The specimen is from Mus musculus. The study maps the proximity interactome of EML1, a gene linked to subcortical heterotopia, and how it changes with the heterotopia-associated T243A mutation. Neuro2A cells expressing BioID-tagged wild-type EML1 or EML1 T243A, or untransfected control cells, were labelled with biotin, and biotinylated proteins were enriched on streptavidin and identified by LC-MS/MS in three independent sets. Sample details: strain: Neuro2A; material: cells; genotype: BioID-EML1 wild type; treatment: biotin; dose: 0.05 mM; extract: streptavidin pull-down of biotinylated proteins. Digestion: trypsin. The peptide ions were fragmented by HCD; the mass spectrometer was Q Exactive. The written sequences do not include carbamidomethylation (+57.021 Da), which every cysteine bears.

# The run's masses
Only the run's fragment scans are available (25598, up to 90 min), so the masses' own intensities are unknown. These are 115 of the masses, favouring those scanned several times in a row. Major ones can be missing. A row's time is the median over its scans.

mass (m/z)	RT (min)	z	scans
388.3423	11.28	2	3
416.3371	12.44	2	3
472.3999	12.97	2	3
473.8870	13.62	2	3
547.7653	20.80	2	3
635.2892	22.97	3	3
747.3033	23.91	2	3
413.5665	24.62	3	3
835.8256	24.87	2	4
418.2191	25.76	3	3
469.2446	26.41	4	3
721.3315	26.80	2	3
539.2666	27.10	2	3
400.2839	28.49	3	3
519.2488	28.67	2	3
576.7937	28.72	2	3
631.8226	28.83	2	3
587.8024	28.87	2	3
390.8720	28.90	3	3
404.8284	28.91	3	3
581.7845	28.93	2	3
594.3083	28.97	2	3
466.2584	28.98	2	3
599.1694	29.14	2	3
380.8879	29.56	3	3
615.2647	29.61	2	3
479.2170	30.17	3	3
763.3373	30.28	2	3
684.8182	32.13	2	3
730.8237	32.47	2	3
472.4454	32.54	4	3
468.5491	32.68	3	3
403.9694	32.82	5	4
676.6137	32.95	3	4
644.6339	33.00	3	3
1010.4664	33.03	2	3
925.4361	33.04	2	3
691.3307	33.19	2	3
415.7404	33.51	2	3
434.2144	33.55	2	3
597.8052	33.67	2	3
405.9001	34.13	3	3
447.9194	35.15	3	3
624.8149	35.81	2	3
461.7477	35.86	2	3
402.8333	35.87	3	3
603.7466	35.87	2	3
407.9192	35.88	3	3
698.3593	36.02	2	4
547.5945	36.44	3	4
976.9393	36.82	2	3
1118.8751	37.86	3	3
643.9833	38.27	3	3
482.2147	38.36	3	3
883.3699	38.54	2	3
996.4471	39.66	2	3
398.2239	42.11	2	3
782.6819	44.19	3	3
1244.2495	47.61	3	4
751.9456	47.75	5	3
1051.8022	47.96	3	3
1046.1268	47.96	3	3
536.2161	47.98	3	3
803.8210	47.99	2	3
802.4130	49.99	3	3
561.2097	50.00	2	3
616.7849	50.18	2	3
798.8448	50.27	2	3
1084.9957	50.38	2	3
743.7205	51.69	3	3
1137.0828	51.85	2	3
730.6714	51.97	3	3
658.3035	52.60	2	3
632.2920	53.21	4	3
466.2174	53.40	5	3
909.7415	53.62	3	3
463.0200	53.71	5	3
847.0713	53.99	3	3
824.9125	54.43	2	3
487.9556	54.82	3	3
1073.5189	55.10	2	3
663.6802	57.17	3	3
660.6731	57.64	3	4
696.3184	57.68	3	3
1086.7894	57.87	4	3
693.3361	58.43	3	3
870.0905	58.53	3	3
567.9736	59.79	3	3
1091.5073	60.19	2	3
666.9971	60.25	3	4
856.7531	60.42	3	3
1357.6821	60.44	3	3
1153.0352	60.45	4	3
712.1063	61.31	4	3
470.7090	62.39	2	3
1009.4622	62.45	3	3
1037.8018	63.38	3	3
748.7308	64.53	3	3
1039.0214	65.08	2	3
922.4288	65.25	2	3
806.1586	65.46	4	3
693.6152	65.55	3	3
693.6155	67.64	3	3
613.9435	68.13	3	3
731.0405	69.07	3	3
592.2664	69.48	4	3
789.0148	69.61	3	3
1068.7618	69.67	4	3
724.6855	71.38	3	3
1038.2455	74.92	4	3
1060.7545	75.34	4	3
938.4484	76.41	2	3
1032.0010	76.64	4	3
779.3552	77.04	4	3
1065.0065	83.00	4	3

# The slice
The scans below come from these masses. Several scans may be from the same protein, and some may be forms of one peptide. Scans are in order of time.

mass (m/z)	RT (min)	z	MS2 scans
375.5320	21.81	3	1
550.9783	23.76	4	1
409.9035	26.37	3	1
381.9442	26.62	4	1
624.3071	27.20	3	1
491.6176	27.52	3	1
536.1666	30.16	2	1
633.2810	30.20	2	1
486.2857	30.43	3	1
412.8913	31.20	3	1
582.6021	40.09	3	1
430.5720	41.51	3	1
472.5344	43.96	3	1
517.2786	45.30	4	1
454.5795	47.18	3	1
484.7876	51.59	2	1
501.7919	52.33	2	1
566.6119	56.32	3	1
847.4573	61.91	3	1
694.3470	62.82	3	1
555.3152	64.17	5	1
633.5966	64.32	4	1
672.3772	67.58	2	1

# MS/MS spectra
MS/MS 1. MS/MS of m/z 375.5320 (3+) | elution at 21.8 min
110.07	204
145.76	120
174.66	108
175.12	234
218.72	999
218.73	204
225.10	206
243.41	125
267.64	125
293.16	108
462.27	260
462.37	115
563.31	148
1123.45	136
Identified fragments: 110.07 = immonium H, 175.12 = y1, 225.10 = b2, 462.27 = y4, 563.31 = y5
Sequence: SHHSLTSSLR
Match probability: 90%

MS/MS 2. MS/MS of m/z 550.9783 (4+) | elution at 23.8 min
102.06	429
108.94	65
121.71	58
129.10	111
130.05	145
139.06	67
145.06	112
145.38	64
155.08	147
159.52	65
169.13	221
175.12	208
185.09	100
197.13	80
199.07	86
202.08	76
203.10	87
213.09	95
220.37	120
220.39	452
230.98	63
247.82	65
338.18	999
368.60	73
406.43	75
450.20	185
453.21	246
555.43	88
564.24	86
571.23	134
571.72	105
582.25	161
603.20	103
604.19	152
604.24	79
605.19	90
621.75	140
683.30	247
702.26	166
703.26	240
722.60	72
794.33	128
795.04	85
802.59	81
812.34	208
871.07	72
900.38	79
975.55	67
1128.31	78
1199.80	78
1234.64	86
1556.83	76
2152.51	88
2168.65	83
Identified fragments: 102.06 = immonium E, 175.12 = y1, 338.18 = y2, 453.21 = y3, 564.24 = y4-18, 571.23 = b10-18^2, 571.72 = b10-17^2, 582.25 = y4, 621.75 = b11-18^2, 683.30 = y5, 794.33 = y6-18, 812.34 = y6
Sequence: QKFHDSEGDDTEETEDYR
Match probability: 90%

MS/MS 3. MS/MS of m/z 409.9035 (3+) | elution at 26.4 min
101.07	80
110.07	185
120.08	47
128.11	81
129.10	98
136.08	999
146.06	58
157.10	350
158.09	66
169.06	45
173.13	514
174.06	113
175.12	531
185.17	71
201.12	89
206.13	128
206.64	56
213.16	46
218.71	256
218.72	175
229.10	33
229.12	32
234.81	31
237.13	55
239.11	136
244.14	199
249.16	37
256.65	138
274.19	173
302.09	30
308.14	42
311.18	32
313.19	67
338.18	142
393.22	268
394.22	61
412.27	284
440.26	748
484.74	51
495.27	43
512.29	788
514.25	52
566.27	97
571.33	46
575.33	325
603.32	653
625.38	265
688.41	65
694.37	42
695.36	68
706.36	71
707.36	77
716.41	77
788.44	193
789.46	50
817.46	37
Identified fragments: 110.07 = immonium H, 136.08 = immonium Y, 158.09 = y1-17, 175.12 = y1, 206.13 = y3^2, 237.13 = int(HV), 239.11 = int(TH), 244.14 = b2, 256.65 = y4^2, 274.19 = y2, 313.19 = y5^2, 338.18 = int(THV), 394.22 = y3-17, 412.27 = a4, 440.26 = b4, 495.27 = y4-17, 512.29 = y4, 575.33 = a5, 603.32 = b5, 625.38 = y5, 688.41 = a6, 716.41 = b6, 788.44 = y6, 817.46 = b7
Sequence: RSPVYITHVR
Match probability: 99%

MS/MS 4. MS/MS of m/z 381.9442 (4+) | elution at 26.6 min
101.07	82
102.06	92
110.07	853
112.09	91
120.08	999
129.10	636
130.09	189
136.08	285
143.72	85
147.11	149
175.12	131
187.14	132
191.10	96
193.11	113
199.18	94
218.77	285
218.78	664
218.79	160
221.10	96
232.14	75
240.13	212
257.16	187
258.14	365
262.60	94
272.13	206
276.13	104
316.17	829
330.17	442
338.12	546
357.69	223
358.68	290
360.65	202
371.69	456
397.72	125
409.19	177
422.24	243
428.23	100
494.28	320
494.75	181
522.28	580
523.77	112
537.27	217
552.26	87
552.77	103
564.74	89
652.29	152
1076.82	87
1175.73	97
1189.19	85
Identified fragments: 101.07 = immonium Q, 110.07 = immonium H, 112.09 = immonium R-17, 120.08 = immonium F, 129.10 = y1-18, 130.09 = y1-17, 147.11 = y1, 257.16 = y2-18, 258.14 = y2-17, 272.13 = b2, 276.13 = int(FQ), 330.17 = b5^2, 371.69 = b6-18^2, 409.19 = b3, 422.24 = y3, 428.23 = b7-18^2, 494.28 = a4, 494.75 = b8^2, 522.28 = b4, 537.27 = y4, 552.26 = b9^2, 552.77 = b9^2 iso1, 652.29 = y5
Sequence: RDHLHTLN(deam)DFQK
Match probability: 99%

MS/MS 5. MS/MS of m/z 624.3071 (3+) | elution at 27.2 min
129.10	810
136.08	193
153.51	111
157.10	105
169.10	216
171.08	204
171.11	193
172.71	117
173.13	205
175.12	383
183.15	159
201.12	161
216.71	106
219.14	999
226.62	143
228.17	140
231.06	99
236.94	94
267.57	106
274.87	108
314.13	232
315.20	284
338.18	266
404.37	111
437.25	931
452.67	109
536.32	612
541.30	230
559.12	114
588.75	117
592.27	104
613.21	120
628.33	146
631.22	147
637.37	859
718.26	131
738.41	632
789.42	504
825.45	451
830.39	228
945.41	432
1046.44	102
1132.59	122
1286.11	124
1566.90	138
Identified fragments: 136.08 = immonium Y, 173.13 = int(TV-28), 175.12 = y1, 201.12 = int(TV), 228.17 = b2, 231.06 = int(DD), 314.13 = int(SPE), 315.20 = b3, 338.18 = y2, 437.25 = y3, 536.32 = y4, 541.30 = b5, 628.33 = b6, 631.22 = int(PESSDD), 637.37 = y5, 738.41 = y6, 825.45 = y7, 830.39 = b8, 945.41 = b9
Sequence: KVSPESSDDTSTTVVYR
Match probability: 99%

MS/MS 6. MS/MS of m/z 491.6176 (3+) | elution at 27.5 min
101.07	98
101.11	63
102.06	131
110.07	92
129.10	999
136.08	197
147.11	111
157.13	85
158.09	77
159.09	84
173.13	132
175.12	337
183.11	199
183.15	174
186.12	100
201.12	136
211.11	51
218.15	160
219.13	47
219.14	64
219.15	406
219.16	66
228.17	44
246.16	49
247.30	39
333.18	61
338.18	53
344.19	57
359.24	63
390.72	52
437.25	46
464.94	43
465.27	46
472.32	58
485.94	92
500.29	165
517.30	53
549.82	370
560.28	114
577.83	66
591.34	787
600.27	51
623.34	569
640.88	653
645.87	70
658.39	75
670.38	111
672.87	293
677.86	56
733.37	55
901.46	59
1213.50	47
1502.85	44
Identified fragments: 101.11 = a1, 102.06 = immonium E, 158.09 = y1-17, 175.12 = y1, 228.17 = b2, 359.24 = y3, 472.32 = y4, 485.94 = precursor-17^3, 500.29 = y9^2, 549.82 = y10^2, 591.34 = y11-64^2, 623.34 = y11^2, 640.88 = y12-64^2, 658.39 = y6, 672.87 = y12^2
Sequence: KVM(ox)VANRGEIAIR
Match probability: 99%

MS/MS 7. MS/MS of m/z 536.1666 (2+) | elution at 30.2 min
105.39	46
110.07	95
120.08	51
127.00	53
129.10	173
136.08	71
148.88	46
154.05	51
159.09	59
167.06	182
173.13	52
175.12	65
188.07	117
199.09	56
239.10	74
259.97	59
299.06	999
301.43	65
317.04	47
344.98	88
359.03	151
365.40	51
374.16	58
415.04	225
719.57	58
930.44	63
Identified fragments: no assignments
Sequence: no peptide assigned

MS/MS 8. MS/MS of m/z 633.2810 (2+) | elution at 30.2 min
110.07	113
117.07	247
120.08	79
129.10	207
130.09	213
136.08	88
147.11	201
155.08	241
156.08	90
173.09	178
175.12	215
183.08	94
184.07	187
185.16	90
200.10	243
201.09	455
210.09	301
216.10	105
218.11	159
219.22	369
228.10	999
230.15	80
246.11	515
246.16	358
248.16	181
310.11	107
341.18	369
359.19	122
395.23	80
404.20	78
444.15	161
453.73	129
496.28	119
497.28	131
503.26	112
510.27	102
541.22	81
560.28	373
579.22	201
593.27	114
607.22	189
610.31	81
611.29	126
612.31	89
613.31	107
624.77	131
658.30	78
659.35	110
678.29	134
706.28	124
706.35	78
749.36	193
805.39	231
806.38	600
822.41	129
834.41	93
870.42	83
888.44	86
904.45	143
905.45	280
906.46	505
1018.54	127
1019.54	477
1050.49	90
Identified fragments: no assignments
Sequence: no peptide assigned

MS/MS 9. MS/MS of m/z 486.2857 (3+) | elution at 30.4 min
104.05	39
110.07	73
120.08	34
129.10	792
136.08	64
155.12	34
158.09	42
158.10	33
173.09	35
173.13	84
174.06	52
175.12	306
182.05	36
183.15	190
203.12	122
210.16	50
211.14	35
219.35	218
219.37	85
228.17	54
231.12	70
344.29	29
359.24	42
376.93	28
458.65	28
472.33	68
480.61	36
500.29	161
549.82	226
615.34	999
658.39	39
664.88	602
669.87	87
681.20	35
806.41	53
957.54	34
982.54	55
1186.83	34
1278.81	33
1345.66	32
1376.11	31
Compared with scan 6, the neutral mass is about 16.00 Da lighter. The peaks in common include that scan's b2, y1, y3, y4, y6, y9^2 and y10^2. Moved by the same mass, divided by the ion's charge: scan 6's y11^2 to 615.34, y12^2 to 664.88.
Identified fragments: 104.05 = immonium M, 158.09 = y1-17, 175.12 = y1, 203.12 = int(VM-28), 210.16 = b2-18, 211.14 = b2-17, 228.17 = b2, 231.12 = int(VM), 359.24 = y3, 472.33 = y4, 480.61 = precursor-17^3, 500.29 = y9^2, 549.82 = y10^2, 615.34 = y11^2, 658.39 = y6, 664.88 = y12^2, 982.54 = y9-17
Sequence: KVMVANRGEIAIR
Match probability: 99%

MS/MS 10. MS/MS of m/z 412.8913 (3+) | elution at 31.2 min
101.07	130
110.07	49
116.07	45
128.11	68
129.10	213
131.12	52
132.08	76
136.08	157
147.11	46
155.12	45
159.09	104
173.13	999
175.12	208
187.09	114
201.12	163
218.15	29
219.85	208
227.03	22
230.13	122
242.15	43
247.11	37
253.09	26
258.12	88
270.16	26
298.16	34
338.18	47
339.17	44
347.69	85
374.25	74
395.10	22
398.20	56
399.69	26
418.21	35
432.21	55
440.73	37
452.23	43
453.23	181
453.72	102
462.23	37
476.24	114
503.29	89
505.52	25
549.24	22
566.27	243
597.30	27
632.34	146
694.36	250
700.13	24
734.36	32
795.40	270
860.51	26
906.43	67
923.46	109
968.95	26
Identified fragments: 101.07 = immonium Q, 136.08 = immonium Y, 173.13 = a2, 175.12 = y1, 201.12 = b2, 242.15 = int(LQ), 374.25 = y3, 398.20 = y6^2, 453.23 = y7-18^2, 453.72 = y7-17^2, 462.23 = y7^2, 503.29 = y4, 632.34 = y5, 795.40 = y6, 906.43 = y7-17, 923.46 = y7
Sequence: LSLQYEEAKR
Match probability: 99%

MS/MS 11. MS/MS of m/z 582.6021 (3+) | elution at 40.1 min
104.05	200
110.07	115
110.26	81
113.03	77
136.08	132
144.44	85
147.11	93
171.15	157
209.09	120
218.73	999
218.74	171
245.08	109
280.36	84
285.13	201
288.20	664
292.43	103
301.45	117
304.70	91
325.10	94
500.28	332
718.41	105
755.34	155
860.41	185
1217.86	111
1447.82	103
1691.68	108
Identified fragments: 104.05 = immonium M, 110.07 = immonium H, 285.13 = b2, 288.20 = y2, 500.28 = y4, 755.34 = b6, 860.41 = y8
Sequence: FHLDQNMGSSEPDLR
Match probability: 90%

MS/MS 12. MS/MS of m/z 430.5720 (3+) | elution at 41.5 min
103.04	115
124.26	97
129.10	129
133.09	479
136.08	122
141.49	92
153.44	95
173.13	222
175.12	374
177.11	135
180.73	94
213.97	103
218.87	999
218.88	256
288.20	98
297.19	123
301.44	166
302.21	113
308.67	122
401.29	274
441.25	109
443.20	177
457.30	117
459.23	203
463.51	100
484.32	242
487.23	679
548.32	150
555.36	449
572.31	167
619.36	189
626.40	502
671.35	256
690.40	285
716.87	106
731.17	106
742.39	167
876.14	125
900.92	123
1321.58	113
Identified fragments: 175.12 = y1, 288.20 = y2, 401.29 = y3, 459.23 = a4, 484.32 = y4-64, 487.23 = b4, 548.32 = y4, 555.36 = y5-64, 619.36 = y5, 626.40 = y6-64, 671.35 = b6, 690.40 = y6, 742.39 = b7
Sequence: DRNTLAAM(ox)LIR
Match probability: 99%

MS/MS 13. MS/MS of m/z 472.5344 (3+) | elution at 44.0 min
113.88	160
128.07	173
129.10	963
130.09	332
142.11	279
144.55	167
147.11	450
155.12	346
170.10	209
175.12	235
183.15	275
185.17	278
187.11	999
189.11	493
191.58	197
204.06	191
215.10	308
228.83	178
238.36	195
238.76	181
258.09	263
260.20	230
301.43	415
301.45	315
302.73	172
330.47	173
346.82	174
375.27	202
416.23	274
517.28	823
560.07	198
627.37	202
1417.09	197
Identified fragments: no assignments
Sequence: no peptide assigned

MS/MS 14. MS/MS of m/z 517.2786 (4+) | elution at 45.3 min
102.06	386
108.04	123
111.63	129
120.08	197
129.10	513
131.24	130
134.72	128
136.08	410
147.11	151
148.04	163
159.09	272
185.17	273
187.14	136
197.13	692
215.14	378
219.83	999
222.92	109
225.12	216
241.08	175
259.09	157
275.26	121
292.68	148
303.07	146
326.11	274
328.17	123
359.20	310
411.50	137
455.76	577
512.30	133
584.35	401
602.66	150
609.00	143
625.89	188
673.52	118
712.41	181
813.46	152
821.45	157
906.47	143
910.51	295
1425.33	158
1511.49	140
Identified fragments: 102.06 = a1, 159.09 = immonium W, 215.14 = a2, 225.12 = b2-18, 292.68 = y5^2, 359.20 = y3, 455.76 = y9^2, 512.30 = y10^2, 584.35 = y5, 625.89 = y12^2, 712.41 = y7, 813.46 = y8, 910.51 = y9
Sequence: ELEEEWVKLPTGAPKPSR
Match probability: 90%

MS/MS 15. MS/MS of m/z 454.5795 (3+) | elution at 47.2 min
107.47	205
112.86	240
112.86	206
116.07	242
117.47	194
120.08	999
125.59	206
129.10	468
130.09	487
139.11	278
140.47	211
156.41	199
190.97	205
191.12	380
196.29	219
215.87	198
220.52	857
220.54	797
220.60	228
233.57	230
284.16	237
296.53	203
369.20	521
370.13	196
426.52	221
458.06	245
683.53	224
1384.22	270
Identified fragments: no assignments
Sequence: unidentified

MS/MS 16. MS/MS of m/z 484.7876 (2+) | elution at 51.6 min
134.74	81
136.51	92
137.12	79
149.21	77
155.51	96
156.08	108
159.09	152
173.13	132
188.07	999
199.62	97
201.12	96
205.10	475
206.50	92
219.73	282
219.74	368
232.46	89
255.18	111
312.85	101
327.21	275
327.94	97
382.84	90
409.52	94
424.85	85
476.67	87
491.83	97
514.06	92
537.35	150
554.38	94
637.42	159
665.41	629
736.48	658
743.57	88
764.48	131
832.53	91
Identified fragments: 159.09 = immonium W, 205.10 = y1, 327.21 = b3, 537.35 = b5, 637.42 = a6, 665.41 = b6, 736.48 = a7, 764.48 = b7
Sequence: GIRPLQVW
Match probability: 98%

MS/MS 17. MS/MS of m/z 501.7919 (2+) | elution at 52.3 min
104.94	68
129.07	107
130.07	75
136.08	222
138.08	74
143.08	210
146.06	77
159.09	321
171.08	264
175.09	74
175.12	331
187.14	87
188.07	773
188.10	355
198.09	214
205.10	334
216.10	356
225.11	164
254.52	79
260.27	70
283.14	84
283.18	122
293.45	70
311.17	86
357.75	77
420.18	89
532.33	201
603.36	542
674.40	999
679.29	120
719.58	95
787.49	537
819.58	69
Identified fragments: 143.08 = int(AA), 175.12 = y1, 188.10 = a2, 198.09 = b2-18, 216.10 = b2, 311.17 = b3-18, 532.33 = y4, 603.36 = y5, 674.40 = y6, 787.49 = y7
Sequence: NTLAAMLIR
Match probability: 99%

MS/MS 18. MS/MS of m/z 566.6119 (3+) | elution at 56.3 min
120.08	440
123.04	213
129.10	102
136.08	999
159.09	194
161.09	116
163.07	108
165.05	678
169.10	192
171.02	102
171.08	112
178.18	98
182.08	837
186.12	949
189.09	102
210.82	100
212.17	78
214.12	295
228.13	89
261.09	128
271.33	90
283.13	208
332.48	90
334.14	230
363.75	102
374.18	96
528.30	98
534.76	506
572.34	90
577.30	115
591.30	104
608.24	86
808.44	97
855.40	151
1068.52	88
Identified fragments: 120.08 = immonium F, 136.08 = immonium Y, 161.09 = int(ST-28), 171.08 = int(ST-18), 182.08 = y1, 186.12 = a2, 189.09 = int(ST), 214.12 = b2, 261.09 = int(ME), 283.13 = y2, 374.18 = int(IME), 534.76 = b9^2, 591.30 = b10^2, 808.44 = b7, 1068.52 = b9
Sequence: NVTKDHIMEIFSTY
Match probability: 90%

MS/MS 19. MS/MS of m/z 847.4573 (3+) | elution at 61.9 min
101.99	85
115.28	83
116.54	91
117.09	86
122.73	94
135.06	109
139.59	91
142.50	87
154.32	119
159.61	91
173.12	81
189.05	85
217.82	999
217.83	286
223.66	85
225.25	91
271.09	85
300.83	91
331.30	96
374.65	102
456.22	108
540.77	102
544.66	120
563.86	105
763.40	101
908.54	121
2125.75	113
Identified fragments: no assignments
Sequence: no confident match

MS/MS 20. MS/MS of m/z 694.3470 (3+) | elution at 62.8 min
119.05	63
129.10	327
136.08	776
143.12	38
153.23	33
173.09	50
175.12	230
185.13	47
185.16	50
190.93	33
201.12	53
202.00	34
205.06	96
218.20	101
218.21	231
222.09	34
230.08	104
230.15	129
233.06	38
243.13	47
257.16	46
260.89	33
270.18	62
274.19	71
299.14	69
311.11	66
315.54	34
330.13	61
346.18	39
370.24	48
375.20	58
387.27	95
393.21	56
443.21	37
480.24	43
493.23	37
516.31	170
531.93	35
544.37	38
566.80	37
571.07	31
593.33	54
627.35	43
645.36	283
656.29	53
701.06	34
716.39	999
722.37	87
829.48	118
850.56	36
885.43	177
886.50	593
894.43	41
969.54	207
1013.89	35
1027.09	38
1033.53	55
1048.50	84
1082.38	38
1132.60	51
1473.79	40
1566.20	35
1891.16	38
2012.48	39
Identified fragments: 136.08 = immonium Y, 175.12 = y1, 185.13 = int(LA), 201.12 = int(SL), 205.06 = int(M(ox)G), 230.15 = b2, 243.13 = int(LE), 257.16 = y2-17, 274.19 = y2, 311.11 = int(YM(ox)), 330.13 = int(AEE), 370.24 = y3-17, 375.20 = b3-18, 387.27 = y3, 393.21 = b3, 443.21 = int(LAEE), 480.24 = b4, 493.23 = int(YSLE), 516.31 = y4, 593.33 = b5, 627.35 = y5-18, 645.36 = y5, 716.39 = y6, 722.37 = b6, 829.48 = y7, 885.43 = b7, 886.50 = y8, 969.54 = y9-64, 1033.53 = y9, 1048.50 = b8, 1132.60 = y10-64
Sequence: TKYSLEYYM(ox)GLAEELVR
Match probability: 99%

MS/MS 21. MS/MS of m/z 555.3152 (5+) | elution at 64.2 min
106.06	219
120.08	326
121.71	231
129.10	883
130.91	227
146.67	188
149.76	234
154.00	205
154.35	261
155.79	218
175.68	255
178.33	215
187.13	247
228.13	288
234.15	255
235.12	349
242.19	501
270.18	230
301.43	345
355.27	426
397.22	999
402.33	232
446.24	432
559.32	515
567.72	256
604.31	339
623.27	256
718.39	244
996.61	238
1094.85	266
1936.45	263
Identified fragments: 120.08 = immonium F, 242.19 = b2, 270.18 = b5^2, 355.27 = b3, 397.22 = y7^2, 446.24 = y4, 559.32 = y5, 604.31 = y11^2
Sequence: LKIPSAELRPLFSILEGDPHISSPR
Match probability: 90%

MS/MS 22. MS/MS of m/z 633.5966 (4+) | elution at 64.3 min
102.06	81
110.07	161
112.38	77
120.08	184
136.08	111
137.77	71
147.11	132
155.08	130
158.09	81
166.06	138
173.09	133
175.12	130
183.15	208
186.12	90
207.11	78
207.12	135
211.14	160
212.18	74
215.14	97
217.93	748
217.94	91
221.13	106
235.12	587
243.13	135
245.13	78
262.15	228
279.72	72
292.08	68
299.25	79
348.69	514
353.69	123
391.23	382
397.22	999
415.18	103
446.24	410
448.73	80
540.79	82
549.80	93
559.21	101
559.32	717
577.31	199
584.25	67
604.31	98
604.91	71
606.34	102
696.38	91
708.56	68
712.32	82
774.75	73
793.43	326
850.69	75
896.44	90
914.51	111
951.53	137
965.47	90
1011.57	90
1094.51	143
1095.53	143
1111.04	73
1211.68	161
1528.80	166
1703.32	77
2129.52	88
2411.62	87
Relative to scan 21, this peptide measures about 241.18 Da lighter. Recurring here: that scan's y4, y5, y7^2 and y11^2.
Identified fragments: 102.06 = immonium E, 110.07 = immonium H, 120.08 = immonium F, 158.09 = y1-17, 175.12 = y1, 183.15 = a2, 207.12 = int(PH-28), 211.14 = b2, 215.14 = int(EL-28), 235.12 = int(PH), 243.13 = int(EL), 348.69 = y6^2, 397.22 = y7^2, 415.18 = int(LEGD), 446.24 = y4, 559.32 = y5, 604.31 = y11^2, 606.34 = b11^2, 696.38 = y6, 793.43 = y7, 965.47 = y9, 1094.51 = y10, 1211.68 = b11
Sequence: IPSAELRPLFSILEGDPHISSPR
Match probability: 90%

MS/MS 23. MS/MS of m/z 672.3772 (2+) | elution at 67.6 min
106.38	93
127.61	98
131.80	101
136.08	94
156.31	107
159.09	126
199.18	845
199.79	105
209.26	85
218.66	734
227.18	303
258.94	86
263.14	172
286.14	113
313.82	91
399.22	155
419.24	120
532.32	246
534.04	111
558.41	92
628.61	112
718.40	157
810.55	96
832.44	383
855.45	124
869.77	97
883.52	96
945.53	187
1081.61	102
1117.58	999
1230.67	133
Identified fragments: 159.09 = immonium W, 199.18 = a2, 227.18 = b2, 263.14 = y2, 286.14 = int(LGD), 399.22 = b4, 419.24 = y3, 532.32 = y4, 718.40 = y5, 832.44 = y6, 945.53 = y7, 1081.61 = b9, 1117.58 = y9, 1230.67 = y10
Sequence: LLGDINWLRPF
Match probability: 99%

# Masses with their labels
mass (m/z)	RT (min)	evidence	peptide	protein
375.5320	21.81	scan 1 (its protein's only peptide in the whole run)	SHHSLTSSLR	Dvl3 (rests on one peptide)
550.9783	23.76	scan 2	QKFHDSEGDDTEETEDYR	Bclaf1
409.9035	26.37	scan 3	RSPVYITHVR	gag-pol
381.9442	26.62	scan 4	RDHLHTLN(deam)DFQK	gag-pol
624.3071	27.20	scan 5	KVSPESSDDTSTTVVYR	Gls
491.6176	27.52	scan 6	KVM(ox)VANRGEIAIR	Pc
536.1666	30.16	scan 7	unknown	-
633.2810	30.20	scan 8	unknown	-
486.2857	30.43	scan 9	KVMVANRGEIAIR	Pc
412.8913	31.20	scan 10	LSLQYEEAKR	Wwc2
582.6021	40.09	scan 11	FHLDQNMGSSEPDLR	Wwc2
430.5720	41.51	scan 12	DRNTLAAM(ox)LIR	birA of Escherichia coli, a contaminant
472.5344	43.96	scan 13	unknown	-
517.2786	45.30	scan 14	ELEEEWVKLPTGAPKPSR	Ckap5
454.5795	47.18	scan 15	unknown	-
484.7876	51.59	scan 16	GIRPLQVW	gag-pol
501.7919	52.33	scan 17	NTLAAMLIR	birA of Escherichia coli, a contaminant
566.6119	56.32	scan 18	NVTKDHIMEIFSTY	Rnps1
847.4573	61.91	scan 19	unknown	-
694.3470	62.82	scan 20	TKYSLEYYM(ox)GLAEELVR	Pc
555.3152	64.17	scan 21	LKIPSAELRPLFSILEGDPHISSPR	gag-pol
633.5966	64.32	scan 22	IPSAELRPLFSILEGDPHISSPR	gag-pol
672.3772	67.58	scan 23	LLGDINWLRPF	gag-pol

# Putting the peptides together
- Scans 3, 4, 16, 21, 22 and 23: 6 peptides of Putative gag-pol protein (gag-pol, Q1W5W7). These scans cover residues 426-473, 722-731 and 815-822 of its 1067 residues.
- Scans 6, 9 and 20: 2 peptides of Pyruvate carboxylase, mitochondrial (Pc, Q05920). These scans cover residues 39-51 and 716-732 of its 1178 residues.
- Scans 10 and 11: 2 peptides of Protein WWC2 (Wwc2, Q6NXJ0). These scans cover residues 253-267 and 308-317 of its 1187 residues.
- Scans 12 and 17: 2 peptides of Bifunctional ligase/repressor BirA (birA, P06709, Escherichia coli), a common contaminant. These scans cover residues 234-244 of its 321 residues.